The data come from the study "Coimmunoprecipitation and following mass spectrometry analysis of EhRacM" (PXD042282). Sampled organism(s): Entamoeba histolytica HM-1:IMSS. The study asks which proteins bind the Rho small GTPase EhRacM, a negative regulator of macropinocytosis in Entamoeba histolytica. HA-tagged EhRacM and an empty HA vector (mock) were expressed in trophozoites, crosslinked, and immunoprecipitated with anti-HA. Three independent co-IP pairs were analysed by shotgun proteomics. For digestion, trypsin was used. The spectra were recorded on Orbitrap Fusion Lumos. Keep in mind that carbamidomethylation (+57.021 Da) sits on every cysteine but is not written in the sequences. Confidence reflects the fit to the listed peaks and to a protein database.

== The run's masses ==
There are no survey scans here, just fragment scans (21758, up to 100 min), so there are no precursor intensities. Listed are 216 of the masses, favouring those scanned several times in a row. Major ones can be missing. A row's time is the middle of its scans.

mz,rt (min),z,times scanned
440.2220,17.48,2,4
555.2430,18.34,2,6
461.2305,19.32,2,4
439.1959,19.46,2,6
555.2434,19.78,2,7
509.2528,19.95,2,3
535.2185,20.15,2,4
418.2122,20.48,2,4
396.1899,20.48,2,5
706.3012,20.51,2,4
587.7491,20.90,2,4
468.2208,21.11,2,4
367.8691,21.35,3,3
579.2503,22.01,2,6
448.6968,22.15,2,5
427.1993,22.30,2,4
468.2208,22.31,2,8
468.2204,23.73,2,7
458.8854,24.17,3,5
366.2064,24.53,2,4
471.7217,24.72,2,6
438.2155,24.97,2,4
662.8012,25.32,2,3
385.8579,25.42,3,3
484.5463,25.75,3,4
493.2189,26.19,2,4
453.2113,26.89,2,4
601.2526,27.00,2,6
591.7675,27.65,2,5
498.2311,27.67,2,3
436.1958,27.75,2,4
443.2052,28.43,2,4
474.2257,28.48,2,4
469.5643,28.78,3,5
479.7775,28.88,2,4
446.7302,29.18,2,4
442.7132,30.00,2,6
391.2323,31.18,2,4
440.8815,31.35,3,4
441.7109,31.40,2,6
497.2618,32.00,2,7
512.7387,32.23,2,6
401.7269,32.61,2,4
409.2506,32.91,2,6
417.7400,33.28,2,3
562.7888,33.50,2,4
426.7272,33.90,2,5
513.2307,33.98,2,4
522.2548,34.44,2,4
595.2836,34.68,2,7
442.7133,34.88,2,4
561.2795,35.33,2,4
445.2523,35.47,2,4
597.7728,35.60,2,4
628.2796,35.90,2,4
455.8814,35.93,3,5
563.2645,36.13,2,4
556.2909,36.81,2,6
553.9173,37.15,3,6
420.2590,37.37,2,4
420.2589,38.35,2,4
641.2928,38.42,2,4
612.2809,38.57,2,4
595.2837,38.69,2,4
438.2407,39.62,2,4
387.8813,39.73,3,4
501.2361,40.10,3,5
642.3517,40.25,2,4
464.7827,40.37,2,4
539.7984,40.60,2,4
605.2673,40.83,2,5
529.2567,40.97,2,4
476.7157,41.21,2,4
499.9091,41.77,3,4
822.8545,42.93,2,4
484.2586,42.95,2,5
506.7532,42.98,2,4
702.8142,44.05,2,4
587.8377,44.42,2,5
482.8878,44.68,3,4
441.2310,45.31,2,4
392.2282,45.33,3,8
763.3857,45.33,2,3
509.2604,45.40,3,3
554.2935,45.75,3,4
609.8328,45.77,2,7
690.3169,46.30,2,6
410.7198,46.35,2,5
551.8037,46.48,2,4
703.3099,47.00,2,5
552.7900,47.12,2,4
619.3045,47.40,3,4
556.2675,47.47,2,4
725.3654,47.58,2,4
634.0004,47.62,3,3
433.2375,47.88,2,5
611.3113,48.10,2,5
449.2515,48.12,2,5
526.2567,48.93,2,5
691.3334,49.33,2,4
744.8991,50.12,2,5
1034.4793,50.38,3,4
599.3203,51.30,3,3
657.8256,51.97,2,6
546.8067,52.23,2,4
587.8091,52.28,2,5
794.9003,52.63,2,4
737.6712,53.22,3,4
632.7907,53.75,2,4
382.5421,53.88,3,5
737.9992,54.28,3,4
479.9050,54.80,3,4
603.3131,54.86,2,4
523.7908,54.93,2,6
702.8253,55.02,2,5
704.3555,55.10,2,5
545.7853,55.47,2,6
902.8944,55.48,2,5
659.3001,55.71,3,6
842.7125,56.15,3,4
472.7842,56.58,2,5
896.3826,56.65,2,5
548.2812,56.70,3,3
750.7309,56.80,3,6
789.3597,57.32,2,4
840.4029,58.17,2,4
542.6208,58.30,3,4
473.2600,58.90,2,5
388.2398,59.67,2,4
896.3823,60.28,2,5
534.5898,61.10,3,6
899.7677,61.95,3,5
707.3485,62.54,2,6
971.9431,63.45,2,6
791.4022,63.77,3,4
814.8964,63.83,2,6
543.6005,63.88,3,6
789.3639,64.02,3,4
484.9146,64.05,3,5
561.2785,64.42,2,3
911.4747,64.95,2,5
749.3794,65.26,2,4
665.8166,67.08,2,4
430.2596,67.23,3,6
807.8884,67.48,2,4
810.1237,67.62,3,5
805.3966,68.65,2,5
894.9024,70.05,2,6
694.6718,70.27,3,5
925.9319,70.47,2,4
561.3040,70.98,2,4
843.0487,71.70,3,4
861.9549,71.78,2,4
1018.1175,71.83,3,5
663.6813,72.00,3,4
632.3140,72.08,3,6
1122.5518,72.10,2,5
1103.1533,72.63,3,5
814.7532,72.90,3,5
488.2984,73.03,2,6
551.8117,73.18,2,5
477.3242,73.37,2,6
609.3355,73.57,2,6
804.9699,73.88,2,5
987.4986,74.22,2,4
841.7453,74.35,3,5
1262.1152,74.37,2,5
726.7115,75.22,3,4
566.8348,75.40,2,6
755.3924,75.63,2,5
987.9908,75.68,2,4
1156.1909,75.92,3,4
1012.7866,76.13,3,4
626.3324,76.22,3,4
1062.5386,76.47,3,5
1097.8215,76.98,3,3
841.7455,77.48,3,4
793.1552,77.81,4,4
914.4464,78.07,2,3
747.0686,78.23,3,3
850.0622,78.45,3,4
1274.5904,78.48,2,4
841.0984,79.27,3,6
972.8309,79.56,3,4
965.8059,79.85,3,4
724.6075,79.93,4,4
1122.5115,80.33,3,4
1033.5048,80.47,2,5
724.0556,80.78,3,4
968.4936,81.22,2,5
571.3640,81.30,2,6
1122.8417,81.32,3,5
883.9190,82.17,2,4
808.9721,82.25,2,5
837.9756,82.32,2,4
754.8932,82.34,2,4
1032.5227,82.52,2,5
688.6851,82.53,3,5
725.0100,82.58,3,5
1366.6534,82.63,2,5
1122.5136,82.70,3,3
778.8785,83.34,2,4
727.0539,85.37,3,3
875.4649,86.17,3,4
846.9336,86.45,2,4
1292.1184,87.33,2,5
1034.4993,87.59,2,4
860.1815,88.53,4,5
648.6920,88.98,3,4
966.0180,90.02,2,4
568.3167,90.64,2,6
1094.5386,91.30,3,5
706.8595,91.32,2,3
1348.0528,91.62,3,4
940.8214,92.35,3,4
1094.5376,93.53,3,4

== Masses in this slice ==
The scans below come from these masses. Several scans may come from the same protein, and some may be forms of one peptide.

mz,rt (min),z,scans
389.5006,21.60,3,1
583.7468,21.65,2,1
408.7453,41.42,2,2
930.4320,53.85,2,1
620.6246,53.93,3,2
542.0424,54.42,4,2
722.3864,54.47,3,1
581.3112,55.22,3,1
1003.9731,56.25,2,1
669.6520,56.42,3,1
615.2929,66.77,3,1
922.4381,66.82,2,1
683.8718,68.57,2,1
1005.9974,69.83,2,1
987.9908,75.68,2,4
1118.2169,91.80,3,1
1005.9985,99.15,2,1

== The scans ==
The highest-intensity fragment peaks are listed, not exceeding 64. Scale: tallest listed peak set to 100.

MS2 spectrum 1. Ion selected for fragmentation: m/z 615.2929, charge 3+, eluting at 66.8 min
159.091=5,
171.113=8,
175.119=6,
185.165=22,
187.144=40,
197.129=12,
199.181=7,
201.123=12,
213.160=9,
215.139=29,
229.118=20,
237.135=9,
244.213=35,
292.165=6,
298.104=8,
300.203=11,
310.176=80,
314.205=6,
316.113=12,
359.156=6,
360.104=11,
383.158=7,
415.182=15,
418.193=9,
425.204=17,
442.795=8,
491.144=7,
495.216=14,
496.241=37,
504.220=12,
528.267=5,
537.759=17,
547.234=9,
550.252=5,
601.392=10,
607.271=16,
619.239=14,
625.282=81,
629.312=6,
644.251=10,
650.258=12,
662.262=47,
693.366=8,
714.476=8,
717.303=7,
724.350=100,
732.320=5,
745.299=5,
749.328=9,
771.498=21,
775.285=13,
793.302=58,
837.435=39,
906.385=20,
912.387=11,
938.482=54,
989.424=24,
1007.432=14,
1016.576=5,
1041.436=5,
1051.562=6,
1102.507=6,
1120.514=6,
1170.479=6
Interpretation: SSKDEDMLTLVEADYK - confident
Assignments:
185.17	int. LV-CO
187.14	int. LT-CO
197.13	int. LT-H2O
201.12	int. VE-CO
213.16	int. LV
215.14	int. LT
229.12	int. VE
292.17	y2-H2O
298.10	int. EAD-H2O
310.18	y2
314.21	int. TLV
316.11	int. EAD
360.10	int. DED
415.18	int. VEAD
418.19	b4
425.20	y3
491.14	int. DEDM
495.22	b9-H2O²⁺
496.24	y4
504.22	b9²⁺
547.23	b5
607.27	y5-H2O
625.28	y5
644.25	b6-H2O
662.26	b6
724.35	y6
775.29	b7-H2O
793.30	b7
837.44	y7
906.39	b8
938.48	y8
989.42	b9-H2O
1007.43	b9
1051.56	y9
1102.51	b10-H2O
1120.51	b10

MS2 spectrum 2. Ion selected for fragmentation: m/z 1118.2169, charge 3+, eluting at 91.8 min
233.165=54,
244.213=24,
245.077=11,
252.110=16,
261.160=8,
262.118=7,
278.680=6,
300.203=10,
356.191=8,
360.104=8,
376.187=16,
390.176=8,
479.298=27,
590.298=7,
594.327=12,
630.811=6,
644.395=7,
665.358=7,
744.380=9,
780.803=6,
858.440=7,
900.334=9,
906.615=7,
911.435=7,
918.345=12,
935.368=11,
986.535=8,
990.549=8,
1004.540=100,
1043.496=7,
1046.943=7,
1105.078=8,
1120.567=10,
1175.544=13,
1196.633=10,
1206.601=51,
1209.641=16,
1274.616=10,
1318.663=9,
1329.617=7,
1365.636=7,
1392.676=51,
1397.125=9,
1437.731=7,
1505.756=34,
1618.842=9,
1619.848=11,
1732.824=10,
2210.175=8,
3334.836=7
Interpretation: FIDEDSNNPISLFNQLLWSDPELADGFKK - probable
Assignments:
233.17	a2
245.08	int. DE
261.16	b2
262.12	int. FN
356.19	int. NQL
360.10	int. DED
376.19	b3
390.18	int. FNQ
479.30	y4
594.33	y5
665.36	y6
744.38	y13-H2O²⁺
918.35	b8-NH3
935.37	b8
986.54	y9-H2O
1004.54	y9
1206.60	y11
1209.64	y21²⁺
1392.68	y12
1505.76	y13
1618.84	y14
1619.85	y14 M+1

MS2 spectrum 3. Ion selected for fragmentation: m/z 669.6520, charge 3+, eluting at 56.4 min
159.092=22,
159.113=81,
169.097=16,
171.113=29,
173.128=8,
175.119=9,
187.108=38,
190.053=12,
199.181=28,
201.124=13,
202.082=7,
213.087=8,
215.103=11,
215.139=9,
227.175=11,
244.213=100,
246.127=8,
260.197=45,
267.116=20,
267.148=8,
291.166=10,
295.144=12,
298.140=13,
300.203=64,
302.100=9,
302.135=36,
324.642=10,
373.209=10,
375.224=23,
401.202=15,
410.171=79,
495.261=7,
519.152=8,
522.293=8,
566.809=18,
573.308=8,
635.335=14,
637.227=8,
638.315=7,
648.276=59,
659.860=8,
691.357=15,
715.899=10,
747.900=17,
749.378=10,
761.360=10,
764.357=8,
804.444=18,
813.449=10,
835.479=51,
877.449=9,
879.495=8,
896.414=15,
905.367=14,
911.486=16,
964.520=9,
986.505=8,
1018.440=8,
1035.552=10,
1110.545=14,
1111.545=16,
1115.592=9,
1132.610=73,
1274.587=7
Interpretation: AVDDACGWPAEPNNHLLK - probable
Assignments:
159.09	imm W
171.11	b2
260.20	y2
298.14	int. PAE
302.10	int. DDA
566.81	y10²⁺
835.48	y7
964.52	y8
1035.55	y9
1115.59	y10-NH3
1132.61	y10

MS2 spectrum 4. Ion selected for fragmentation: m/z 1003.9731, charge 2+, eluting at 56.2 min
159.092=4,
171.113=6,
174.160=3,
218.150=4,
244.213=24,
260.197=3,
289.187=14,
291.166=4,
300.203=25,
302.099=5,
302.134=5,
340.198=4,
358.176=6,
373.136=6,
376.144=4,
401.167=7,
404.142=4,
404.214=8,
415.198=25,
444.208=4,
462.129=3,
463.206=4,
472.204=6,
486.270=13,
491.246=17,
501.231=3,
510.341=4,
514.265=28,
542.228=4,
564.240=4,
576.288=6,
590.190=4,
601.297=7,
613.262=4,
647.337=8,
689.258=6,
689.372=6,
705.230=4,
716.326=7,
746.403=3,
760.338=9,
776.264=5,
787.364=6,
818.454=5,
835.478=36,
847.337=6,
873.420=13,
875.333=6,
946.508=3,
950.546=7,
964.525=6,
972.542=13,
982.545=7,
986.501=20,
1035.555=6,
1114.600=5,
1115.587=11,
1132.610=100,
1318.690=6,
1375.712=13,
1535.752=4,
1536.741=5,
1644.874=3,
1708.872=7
Same neutral mass as scan 3, at another charge and at about the same time. Recurring here: scan 3's b2, y2, y7, y8, y9 and y10.
Interpretation: AVDDACGWPAEPNNHLLK - confident
Assignments:
159.09	imm W
171.11	b2
260.20	y2
302.10	int. DDA
401.17	b4
404.14	int. CGW
444.21	a5
462.13	int. DDAC
463.21	int. PNNH
472.20	b5
510.34	y4
576.29	int. PNNHL
689.26	b7
689.37	int. PNNHLL
818.45	y7-NH3
835.48	y7
847.34	a8
875.33	b8
946.51	y8-H2O
964.53	y8
1035.56	y9
1114.60	y10-H2O
1115.59	y10-NH3
1132.61	y10
1318.69	y11
1375.71	y12
1535.75	y13

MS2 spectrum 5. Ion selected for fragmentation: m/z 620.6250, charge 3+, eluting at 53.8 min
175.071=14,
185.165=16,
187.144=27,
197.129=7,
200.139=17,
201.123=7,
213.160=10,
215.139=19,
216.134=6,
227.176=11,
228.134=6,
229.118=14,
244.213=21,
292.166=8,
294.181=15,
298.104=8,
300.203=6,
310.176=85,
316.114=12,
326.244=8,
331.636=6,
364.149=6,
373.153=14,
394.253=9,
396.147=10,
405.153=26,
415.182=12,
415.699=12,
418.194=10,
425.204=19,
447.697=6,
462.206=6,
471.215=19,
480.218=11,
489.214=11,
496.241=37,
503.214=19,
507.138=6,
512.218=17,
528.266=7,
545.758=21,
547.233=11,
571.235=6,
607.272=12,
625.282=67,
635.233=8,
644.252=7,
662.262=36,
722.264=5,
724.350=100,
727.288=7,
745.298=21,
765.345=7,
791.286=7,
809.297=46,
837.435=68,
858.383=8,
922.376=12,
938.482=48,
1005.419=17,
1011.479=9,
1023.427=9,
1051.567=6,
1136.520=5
Compared with scan 1, this peptide measures about 16.00 Da heavier. Recurring here: that scan's y2, y3, y4, y5, y6, y7, y8 and y9. Shifted by that mass, divided by the ion's charge: that scan's b7 to 809.30, b8 to 922.38, b9 to 1023.43, b9²⁺ to 512.22, b10 to 1136.52.
Interpretation: SSKDEDM(ox)LTLVEADYK - confident
Assignments:
175.07	b2
185.17	int. LV-CO
187.14	int. LT-CO
197.13	int. LT-H2O
201.12	int. VE-CO
213.16	int. LV
215.14	int. LT
216.13	int. SK
229.12	int. VE
292.17	y2-H2O
298.10	int. EAD-H2O
310.18	y2
316.11	int. EAD
331.64	b6²⁺
396.15	b7-H2O²⁺
405.15	b7²⁺
415.18	int. VEAD
418.19	b4
425.20	y3
496.24	y4
503.21	b9-H2O²⁺
507.14	int. DEDM(ox)
512.22	b9²⁺
547.23	b5
607.27	y5-H2O
625.28	y5
644.25	b6-H2O
662.26	b6
724.35	y6
745.30	b7-CH4SO
791.29	b7-H2O
809.30	b7
837.44	y7
858.38	b8-CH4SO
922.38	b8
938.48	y8
1005.42	b9-H2O
1023.43	b9
1051.57	y9
1136.52	b10

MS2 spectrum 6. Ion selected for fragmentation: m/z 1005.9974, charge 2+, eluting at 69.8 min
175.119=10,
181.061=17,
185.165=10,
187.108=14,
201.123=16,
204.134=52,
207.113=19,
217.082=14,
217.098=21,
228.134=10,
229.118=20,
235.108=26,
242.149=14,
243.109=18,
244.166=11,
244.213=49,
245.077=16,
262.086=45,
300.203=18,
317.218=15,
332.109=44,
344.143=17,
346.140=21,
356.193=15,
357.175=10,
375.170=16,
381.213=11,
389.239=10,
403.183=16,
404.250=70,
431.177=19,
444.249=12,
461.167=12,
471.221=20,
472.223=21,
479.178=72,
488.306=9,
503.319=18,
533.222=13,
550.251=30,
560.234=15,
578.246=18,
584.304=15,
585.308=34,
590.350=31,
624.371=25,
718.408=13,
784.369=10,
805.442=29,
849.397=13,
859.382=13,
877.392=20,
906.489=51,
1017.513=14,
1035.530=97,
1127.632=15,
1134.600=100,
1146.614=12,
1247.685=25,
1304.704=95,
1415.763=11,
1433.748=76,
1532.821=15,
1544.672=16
Interpretation: FSEDVEGLVETSQSVSIGK - confident
Assignments:
187.11	y2-NH3
201.12	int. SI
204.13	y2
207.11	a2
217.08	int. SE
217.10	b2-H2O
229.12	int. VE
235.11	b2
245.08	int. ED
317.22	y3
332.11	int. SED
344.14	int. EDV
346.14	b3-H2O
404.25	y4
431.18	int. SEDV
461.17	b4-H2O
479.18	b4
503.32	y5
550.25	a5
560.23	b5-H2O
578.25	b5
590.35	y6
718.41	y7
805.44	y8
849.40	a8
859.38	b8-H2O
877.39	b8
906.49	y9
1017.51	y10-H2O
1035.53	y10
1134.60	y11
1247.69	y12
1304.70	y13
1433.75	y14
1532.82	y15

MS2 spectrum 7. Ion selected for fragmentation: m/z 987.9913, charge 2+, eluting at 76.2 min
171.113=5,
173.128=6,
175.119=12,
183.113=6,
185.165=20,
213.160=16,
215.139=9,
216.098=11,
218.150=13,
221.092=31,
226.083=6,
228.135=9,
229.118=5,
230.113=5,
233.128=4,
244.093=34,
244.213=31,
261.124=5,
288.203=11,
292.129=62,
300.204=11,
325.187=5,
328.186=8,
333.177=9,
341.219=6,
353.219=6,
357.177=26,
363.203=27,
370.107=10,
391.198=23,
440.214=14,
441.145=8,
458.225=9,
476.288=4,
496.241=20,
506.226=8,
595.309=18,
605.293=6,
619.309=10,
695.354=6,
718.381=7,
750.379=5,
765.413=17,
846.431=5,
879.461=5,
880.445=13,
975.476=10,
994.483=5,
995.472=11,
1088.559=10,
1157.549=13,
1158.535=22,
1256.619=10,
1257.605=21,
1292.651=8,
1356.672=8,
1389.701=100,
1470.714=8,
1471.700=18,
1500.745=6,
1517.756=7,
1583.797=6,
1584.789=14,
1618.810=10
Interpretation: NELTQPGFIEEINSIDR - confident
Assignments:
175.12	y1
216.10	a2
226.08	b2-H2O
244.09	b2
357.18	b3
440.21	b4-H2O
458.23	b4
695.35	y12²⁺
750.38	y13-H2O²⁺
846.43	y7
975.48	y8
1088.56	y9
1292.65	y11
1389.70	y12
1500.75	y13-NH3
1517.76	y13
1618.81	y14
Probable second peptide in the scan: YGAVIDVVYDNGIVYDAK (2+, m/z 987.50): y2 218.15, b2 221.09, b3 292.13, y3 333.18, b4 391.20, y4 496.24, y5 595.31, b6 619.31, b7 718.38, y7 765.41, y8 879.46, y9 994.48, y10 1157.55, y11 1256.62, y13 1470.71, y14 1583.80

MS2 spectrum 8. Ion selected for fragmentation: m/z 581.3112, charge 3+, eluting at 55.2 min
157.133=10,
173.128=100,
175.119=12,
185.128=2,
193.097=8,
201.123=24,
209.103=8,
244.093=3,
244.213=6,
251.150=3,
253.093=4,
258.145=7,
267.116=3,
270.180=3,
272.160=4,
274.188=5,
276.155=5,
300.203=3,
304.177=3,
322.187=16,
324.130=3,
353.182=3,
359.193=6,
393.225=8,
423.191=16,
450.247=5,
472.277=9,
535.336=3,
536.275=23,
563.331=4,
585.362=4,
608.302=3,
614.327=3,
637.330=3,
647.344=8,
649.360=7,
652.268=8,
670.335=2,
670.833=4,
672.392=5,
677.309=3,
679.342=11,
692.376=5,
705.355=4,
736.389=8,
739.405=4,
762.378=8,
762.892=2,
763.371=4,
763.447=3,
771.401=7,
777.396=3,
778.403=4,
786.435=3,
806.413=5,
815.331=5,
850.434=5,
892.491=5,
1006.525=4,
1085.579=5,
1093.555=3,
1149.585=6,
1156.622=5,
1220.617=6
Interpretation: TVAIHAGLENSIIM(ox)EK - confident
Assignments:
157.13	int. AI-CO
173.13	a2
185.13	int. AI
201.12	b2
209.10	int. HA
244.09	int. EN
251.15	int. IH
258.15	y2-H2O
272.16	b3
276.16	y2
322.19	int. AIH
359.19	y3-CH4SO
393.23	int. AIHA
423.19	y3
472.28	y4-CH4SO
536.28	y4
585.36	y5-CH4SO
647.34	y12-CH4SO²⁺
649.36	y5
670.34	y12-H2O²⁺
670.83	y12-NH3²⁺
672.39	y6-CH4SO
679.34	y12²⁺
736.39	y6
739.41	y14-CH4SO²⁺
762.89	y14-NH3²⁺
763.45	b8
771.40	y14²⁺
786.44	y7-CH4SO
850.43	y7
892.49	b9
1006.53	b10
1085.58	y10-CH4SO
1093.56	b11
1149.59	y10
1156.62	y11-CH4SO
1220.62	y11
Probable second peptide in the scan: DHAGVGDYYGPFDAQK (3+, m/z 580.59): b2 253.09, b3 324.13, y5 608.30, b7 652.27, y6 705.36, y7 762.38, b8 815.33

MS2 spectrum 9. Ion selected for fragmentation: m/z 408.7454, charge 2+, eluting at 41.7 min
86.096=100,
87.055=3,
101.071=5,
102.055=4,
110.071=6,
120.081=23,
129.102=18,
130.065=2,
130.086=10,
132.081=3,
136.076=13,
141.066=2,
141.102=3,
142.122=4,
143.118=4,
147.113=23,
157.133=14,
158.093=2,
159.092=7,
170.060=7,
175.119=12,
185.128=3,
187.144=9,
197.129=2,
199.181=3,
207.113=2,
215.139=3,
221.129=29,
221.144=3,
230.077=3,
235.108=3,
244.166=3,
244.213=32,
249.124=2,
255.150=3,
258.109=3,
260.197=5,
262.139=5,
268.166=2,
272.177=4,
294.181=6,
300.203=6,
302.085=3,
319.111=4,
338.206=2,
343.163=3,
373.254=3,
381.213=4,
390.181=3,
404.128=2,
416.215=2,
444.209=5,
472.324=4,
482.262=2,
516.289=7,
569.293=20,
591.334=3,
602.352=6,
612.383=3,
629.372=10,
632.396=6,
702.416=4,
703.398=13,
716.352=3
Interpretation: LTDNLIK - probable
Assignments:
86.10	imm L/I
87.06	imm N
129.10	y1-H2O
130.09	y1-NH3
147.11	y1
187.14	a2
197.13	b2-H2O
215.14	b2
244.17	y4²⁺
260.20	y2
343.16	int. DNL
416.22	a4
444.21	b4
602.35	y5
703.40	y6

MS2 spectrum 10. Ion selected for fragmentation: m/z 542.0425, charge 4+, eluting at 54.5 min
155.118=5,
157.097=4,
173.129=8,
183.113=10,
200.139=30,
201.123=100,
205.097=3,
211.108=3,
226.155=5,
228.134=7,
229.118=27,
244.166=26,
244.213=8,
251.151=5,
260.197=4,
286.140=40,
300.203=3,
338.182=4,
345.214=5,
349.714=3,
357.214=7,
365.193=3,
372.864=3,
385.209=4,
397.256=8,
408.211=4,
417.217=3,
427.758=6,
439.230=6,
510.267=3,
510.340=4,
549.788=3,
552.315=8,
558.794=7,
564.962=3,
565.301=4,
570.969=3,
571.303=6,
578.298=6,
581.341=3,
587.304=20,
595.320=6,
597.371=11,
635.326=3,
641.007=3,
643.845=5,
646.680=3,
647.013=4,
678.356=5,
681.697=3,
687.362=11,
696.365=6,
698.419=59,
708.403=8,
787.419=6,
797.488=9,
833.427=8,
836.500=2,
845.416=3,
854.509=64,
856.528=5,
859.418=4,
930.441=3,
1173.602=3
Interpretation: NLNLHSISLGPSVHDVHTPK - confident
Assignments:
200.14	a2
211.11	b2-NH3
226.16	y2-H2O
228.13	b2
244.17	y2
338.18	int. LHS
345.21	y3
365.19	int. NLH
372.86	y10³⁺
408.21	y7-H2O²⁺
417.22	y7²⁺
510.27	y9²⁺
549.79	y10-H2O²⁺
558.79	y10²⁺
565.30	b11-NH3²⁺
570.97	y16³⁺
571.30	y16³⁺ M+1
578.30	y11-H2O²⁺
581.34	y5
587.30	y11²⁺
643.85	y12²⁺
646.68	y18³⁺
647.01	y18³⁺ M+1
678.36	y6-H2O
687.36	y13²⁺
696.37	y6
787.42	y15²⁺
833.43	y7
1173.60	y11

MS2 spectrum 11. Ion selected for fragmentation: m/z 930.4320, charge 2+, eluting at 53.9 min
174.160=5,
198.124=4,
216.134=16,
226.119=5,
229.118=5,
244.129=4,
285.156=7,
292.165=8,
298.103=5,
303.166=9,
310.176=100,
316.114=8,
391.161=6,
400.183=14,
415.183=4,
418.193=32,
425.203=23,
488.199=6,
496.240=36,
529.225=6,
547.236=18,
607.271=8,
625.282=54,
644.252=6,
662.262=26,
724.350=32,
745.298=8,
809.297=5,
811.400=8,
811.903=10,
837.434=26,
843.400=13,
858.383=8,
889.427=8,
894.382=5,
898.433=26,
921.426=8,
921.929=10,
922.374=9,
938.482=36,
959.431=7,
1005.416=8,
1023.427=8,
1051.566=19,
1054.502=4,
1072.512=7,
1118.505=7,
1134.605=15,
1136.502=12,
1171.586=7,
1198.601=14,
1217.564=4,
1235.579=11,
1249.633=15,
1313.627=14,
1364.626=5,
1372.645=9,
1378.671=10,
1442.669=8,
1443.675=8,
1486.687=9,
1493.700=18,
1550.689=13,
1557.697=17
The same neutral mass as scan 5, in a different charge state and at about the same time. Recurring here: scan 5's y2, y3, y4, y5, y6, y7, y8 and y9.
Interpretation: SSKDEDM(ox)LTLVEADYK - confident
Assignments:
198.12	int. SK-H2O
216.13	int. SK
229.12	int. VE
244.13	int. KD
285.16	b3-H2O
292.17	y2-H2O
298.10	int. EAD-H2O
303.17	b3
310.18	y2
316.11	int. EAD
400.18	b4-H2O
415.18	int. VEAD
418.19	b4
425.20	y3
488.20	int. KDED
496.24	y4
529.23	b5-H2O
547.24	b5
607.27	y5-H2O
625.28	y5
644.25	b6-H2O
662.26	b6
724.35	y6
745.30	b7-CH4SO
809.30	b7
811.40	y14-CH4SO²⁺
811.90	y14-CH4SO²⁺ M+1
837.43	y7
843.40	y14²⁺
858.38	b8-CH4SO
894.38	a8
898.43	precursor-CH4SO²⁺
921.43	precursor-H2O²⁺
921.93	precursor-H2O²⁺ M+1
922.37	b8
938.48	y8
959.43	b9-CH4SO
1005.42	b9-H2O
1023.43	b9
1051.57	y9
1072.51	b10-CH4SO
1118.51	b10-H2O
1134.61	y10-CH4SO
1171.59	b11-CH4SO
1198.60	y10
1217.56	b11-H2O
1235.58	b11
1249.63	y11-CH4SO
1313.63	y11
1364.63	b12
1378.67	y12-CH4SO
1442.67	y12
1443.68	y12 M+1
1486.69	b14-CH4SO
1493.70	y13-CH4SO
1550.69	b14
1557.70	y13

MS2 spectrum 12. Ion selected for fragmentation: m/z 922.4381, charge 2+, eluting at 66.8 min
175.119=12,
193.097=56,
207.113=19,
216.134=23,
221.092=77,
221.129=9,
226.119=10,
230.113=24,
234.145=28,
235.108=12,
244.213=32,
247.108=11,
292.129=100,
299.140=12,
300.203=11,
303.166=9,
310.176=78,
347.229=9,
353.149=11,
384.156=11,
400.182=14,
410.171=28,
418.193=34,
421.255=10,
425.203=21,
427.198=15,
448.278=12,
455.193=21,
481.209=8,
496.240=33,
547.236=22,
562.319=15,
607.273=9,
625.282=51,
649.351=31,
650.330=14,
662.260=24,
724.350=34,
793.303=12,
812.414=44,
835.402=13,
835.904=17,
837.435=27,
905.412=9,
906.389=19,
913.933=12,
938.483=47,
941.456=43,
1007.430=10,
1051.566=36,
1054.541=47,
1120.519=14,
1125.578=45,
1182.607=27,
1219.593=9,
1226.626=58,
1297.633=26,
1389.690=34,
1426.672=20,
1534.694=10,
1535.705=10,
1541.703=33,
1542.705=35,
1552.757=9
The same neutral mass as scan 1, in a different charge state and at about the same time. Recurring here: that scan's y2, y3, y4, y5, y6, y7, y8 and y9.
Interpretation: SSKDEDMLTLVEADYK - confident
Assignments:
303.17	b3
310.18	y2
400.18	b4-H2O
418.19	b4
425.20	y3
496.24	y4
547.24	b5
607.27	y5-H2O
625.28	y5
662.26	b6
724.35	y6
793.30	b7
835.40	y14²⁺
835.90	y14²⁺ M+1
837.44	y7
906.39	b8
938.48	y8
1007.43	b9
1051.57	y9
1120.52	b10
1182.61	y10
1219.59	b11
1297.63	y11
1426.67	y12
1534.69	b14
1535.71	b14 M+1
1541.70	y13
1542.71	y13 M+1

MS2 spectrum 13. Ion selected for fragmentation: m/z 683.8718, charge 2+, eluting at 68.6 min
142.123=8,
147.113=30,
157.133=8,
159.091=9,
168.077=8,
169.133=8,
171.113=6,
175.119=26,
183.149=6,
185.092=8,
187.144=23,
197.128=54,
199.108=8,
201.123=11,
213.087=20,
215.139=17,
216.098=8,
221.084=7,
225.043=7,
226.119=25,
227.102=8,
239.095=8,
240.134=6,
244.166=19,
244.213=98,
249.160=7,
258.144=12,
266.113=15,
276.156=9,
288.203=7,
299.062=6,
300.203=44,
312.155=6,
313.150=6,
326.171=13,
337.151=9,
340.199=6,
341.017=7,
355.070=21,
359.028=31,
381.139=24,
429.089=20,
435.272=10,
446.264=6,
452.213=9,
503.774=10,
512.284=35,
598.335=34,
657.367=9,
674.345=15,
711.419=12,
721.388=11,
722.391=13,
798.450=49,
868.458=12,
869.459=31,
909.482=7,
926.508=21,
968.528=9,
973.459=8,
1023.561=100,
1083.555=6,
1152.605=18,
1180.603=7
Interpretation: LTEPQSIYFLR - confident
Assignments:
175.12	y1
187.14	a2
197.13	b2-H2O
215.14	b2
288.20	y2
313.15	int. PQS
326.17	b3-H2O
435.27	y3
503.77	y8-NH3²⁺
512.28	y8²⁺
598.34	y4
711.42	y5
798.45	y6
909.48	y7-NH3
926.51	y7
1023.56	y8
1152.61	y9

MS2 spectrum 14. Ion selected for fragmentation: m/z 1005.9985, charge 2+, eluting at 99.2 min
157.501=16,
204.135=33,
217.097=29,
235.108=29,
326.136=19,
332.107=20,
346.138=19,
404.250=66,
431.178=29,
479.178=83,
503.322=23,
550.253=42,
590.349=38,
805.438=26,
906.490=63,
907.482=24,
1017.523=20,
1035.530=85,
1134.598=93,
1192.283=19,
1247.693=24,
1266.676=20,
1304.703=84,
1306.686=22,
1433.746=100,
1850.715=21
The same precursor as scan 6, but 29 min later. Shared peaks include scan 6's y6, y8, y9, y10, y11, y12, y13 and y14.
Interpretation: FSEDVEGLVETSQSVSIGK - confident
Assignments:
204.14	y2
217.10	b2-H2O
235.11	b2
332.11	int. SED
346.14	b3-H2O
404.25	y4
431.18	int. SEDV
479.18	b4
503.32	y5
590.35	y6
805.44	y8
906.49	y9
1017.52	y10-H2O
1035.53	y10
1134.60	y11
1247.69	y12
1304.70	y13
1433.75	y14

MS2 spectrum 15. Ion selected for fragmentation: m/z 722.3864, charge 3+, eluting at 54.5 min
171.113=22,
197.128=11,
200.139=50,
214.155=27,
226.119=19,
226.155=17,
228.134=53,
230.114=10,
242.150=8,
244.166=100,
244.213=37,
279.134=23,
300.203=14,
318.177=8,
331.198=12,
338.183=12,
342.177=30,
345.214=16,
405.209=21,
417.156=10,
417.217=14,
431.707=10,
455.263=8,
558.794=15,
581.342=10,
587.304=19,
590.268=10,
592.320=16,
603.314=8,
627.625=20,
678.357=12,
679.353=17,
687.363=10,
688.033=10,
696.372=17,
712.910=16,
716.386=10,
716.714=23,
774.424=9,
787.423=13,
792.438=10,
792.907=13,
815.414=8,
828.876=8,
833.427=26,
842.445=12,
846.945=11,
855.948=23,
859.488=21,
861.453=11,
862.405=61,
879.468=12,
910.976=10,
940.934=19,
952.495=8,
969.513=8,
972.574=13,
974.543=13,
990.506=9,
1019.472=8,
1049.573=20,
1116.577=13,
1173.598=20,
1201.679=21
The same neutral mass as scan 10, in a different charge state and at about the same time. Shared peaks include scan 10's y6, y7, y7²⁺, y10²⁺, y11, y11²⁺, y13²⁺ and y15²⁺.
Interpretation: NLNLHSISLGPSVHDVHTPK - confident
Assignments:
171.11	int. LG
200.14	a2
226.16	y2-H2O
228.13	b2
244.17	y2
338.18	int. LHS
342.18	b3
345.21	y3
417.22	y7²⁺
455.26	b4
558.79	y10²⁺
581.34	y5
587.30	y11²⁺
592.32	b5
678.36	y6-H2O
679.35	b6
687.36	y13²⁺
696.37	y6
716.39	precursor-H2O³⁺
716.71	precursor-NH3³⁺
774.42	b7-H2O
787.42	y15²⁺
792.44	b7
792.91	b15²⁺
815.41	y7-H2O
833.43	y7
842.45	b16²⁺
846.95	y16-H2O²⁺
855.95	y16²⁺
861.45	b8-H2O
879.47	b8
910.98	b17²⁺
952.50	b18-H2O²⁺
969.51	y18²⁺
974.54	b9-H2O
1049.57	b10
1116.58	y10
1173.60	y11

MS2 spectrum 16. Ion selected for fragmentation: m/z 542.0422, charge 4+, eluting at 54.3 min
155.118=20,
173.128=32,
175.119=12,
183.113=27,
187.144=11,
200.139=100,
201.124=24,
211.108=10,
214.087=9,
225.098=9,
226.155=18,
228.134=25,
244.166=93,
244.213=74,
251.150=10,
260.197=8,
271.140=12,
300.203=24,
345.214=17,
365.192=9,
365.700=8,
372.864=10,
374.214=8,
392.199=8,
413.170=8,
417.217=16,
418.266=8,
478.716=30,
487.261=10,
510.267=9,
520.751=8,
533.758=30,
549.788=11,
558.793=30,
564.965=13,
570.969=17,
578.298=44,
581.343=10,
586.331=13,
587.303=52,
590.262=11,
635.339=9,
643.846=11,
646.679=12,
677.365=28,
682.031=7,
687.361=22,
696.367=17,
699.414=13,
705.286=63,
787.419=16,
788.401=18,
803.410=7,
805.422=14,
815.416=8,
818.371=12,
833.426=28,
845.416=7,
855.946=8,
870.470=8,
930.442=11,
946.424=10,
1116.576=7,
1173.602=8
Same precursor as scan 10 and at about the same time. Shared peaks include that scan's y10³⁺, y11, y11²⁺, y12²⁺, y13²⁺, y15²⁺, y16³⁺ and y18³⁺.
Interpretation: NLNLHSISLGPSVHDVHTPK - confident
Assignments:
173.13	int. SI-CO
183.11	int. SI-H2O
200.14	a2
201.12	int. SI
211.11	b2-NH3
225.10	int. HS
226.16	y2-H2O
228.13	b2
244.17	y2
251.15	int. LH
345.21	y3
365.19	int. NLH
372.86	y10³⁺
417.22	y7²⁺
510.27	y9²⁺
549.79	y10-H2O²⁺
558.79	y10²⁺
570.97	y16³⁺
578.30	y11-H2O²⁺
581.34	y5
587.30	y11²⁺
635.34	y12-NH3²⁺
643.85	y12²⁺
646.68	y18³⁺
687.36	y13²⁺
696.37	y6
787.42	y15²⁺
815.42	y7-H2O
833.43	y7
855.95	y16²⁺
1116.58	y10
1173.60	y11

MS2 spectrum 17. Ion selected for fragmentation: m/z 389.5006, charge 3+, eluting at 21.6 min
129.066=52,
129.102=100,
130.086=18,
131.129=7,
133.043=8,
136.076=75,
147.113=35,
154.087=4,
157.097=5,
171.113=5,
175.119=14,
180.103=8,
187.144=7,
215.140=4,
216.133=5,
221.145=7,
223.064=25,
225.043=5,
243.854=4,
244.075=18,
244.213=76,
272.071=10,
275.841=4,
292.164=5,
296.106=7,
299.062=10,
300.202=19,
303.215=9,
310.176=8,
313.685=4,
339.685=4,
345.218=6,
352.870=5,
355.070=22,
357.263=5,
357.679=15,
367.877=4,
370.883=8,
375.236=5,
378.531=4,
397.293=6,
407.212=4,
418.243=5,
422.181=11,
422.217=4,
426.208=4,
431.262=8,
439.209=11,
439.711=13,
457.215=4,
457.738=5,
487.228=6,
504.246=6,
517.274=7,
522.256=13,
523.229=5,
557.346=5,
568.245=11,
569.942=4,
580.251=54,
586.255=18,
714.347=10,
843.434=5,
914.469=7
Interpretation: ECYKEM(ox)YK - confident
Assignments:
129.10	y1-H2O
130.09	y1-NH3
133.04	imm C(cam)
136.08	imm Y
147.11	y1
272.07	b2-H2O
292.16	y2-H2O
310.18	y2
357.68	y5²⁺
407.21	y6-CH4SO²⁺
439.21	y6²⁺
457.22	y3
522.26	y4-CH4SO
568.25	y4-H2O
586.26	y4
714.35	y5

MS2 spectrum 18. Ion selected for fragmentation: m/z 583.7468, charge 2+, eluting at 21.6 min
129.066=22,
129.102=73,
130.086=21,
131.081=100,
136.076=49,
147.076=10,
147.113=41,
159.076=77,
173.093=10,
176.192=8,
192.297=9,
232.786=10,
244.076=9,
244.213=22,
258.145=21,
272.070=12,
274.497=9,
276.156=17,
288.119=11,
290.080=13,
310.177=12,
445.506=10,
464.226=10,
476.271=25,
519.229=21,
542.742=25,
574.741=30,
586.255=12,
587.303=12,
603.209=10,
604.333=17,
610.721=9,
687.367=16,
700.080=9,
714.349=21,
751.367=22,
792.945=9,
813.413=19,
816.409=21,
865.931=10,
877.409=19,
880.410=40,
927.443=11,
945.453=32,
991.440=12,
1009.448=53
Same neutral mass as scan 17, in a different charge state and at about the same time. Shared peaks include that scan's y1, y2, y4 and y5.
Interpretation: ECYKEM(ox)YK - confident
Assignments:
129.10	y1-H2O
130.09	y1-NH3
136.08	imm Y
147.11	y1
272.07	b2-H2O
290.08	b2
310.18	y2
519.23	y7²⁺
574.74	precursor-H2O²⁺
586.26	y4
714.35	y5
813.41	y6-CH4SO
877.41	y6
Probable second peptide in the scan: SAEEM(ox)QSIEK (2+, m/z 584.26): b2 159.08, y2 276.16, b3 288.12, y4 476.27, y5 604.33, y6 751.37, y7 880.41, y8 1009.45

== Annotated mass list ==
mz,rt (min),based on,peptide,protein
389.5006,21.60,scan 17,ECYKEM(ox)YK,"Aminoacyl-histidine dipeptidase, putative (C4M4H1)"
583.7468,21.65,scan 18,ECYKEM(ox)YK,"Aminoacyl-histidine dipeptidase, putative (C4M4H1)"
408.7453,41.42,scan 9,LTDNLIK,Serine/threonine-protein phosphatase (C4LYR7)
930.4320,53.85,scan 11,SSKDEDM(ox)LTLVEADYK,"Aminoacyl-histidine dipeptidase, putative (C4M4H1)"
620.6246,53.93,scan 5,SSKDEDM(ox)LTLVEADYK,"Aminoacyl-histidine dipeptidase, putative (C4M4H1)"
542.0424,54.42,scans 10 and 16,NLNLHSISLGPSVHDVHTPK,"Aminoacyl-histidine dipeptidase, putative (C4M4H1)"
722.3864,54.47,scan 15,NLNLHSISLGPSVHDVHTPK,"Aminoacyl-histidine dipeptidase, putative (C4M4H1)"
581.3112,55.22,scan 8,TVAIHAGLENSIIM(ox)EK,"Aminoacyl-histidine dipeptidase, putative (C4M4H1)"
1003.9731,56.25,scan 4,AVDDACGWPAEPNNHLLK,"Aminoacyl-histidine dipeptidase, putative (C4M4H1)"
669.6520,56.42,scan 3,AVDDACGWPAEPNNHLLK,"Aminoacyl-histidine dipeptidase, putative (C4M4H1)"
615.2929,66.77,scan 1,SSKDEDMLTLVEADYK,"Aminoacyl-histidine dipeptidase, putative (C4M4H1)"
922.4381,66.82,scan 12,SSKDEDMLTLVEADYK,"Aminoacyl-histidine dipeptidase, putative (C4M4H1)"
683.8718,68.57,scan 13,LTEPQSIYFLR,Serine/threonine-protein phosphatase (C4LYR7)
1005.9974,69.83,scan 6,FSEDVEGLVETSQSVSIGK,"Aminoacyl-histidine dipeptidase, putative (C4M4H1)"
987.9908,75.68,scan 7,NELTQPGFIEEINSIDR,Serine/threonine-protein phosphatase (C4LYR7)
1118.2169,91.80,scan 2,FIDEDSNNPISLFNQLLWSDPELADGFKK,Serine/threonine-protein phosphatase (C4LYR7)
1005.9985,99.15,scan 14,FSEDVEGLVETSQSVSIGK,"Aminoacyl-histidine dipeptidase, putative (C4M4H1)"

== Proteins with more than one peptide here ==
- Scans 1, 3, 4, 5, 6, 8, 10, 11, 12, 14, 15, 16, 17 and 18: 6 peptides of Aminoacyl-histidine dipeptidase, putative (EHI_042170, C4M4H1). These scans cover residues 365-383, 397-412, 424-441, 445-452, 457-472 and 475-494 of its 516 residues.
- Scans 2, 7, 9 and 13: 4 peptides of Serine/threonine-protein phosphatase (EHI_004570, C4LYR7). These scans cover residues 52-58, 124-134 and 195-240 of its 343 residues.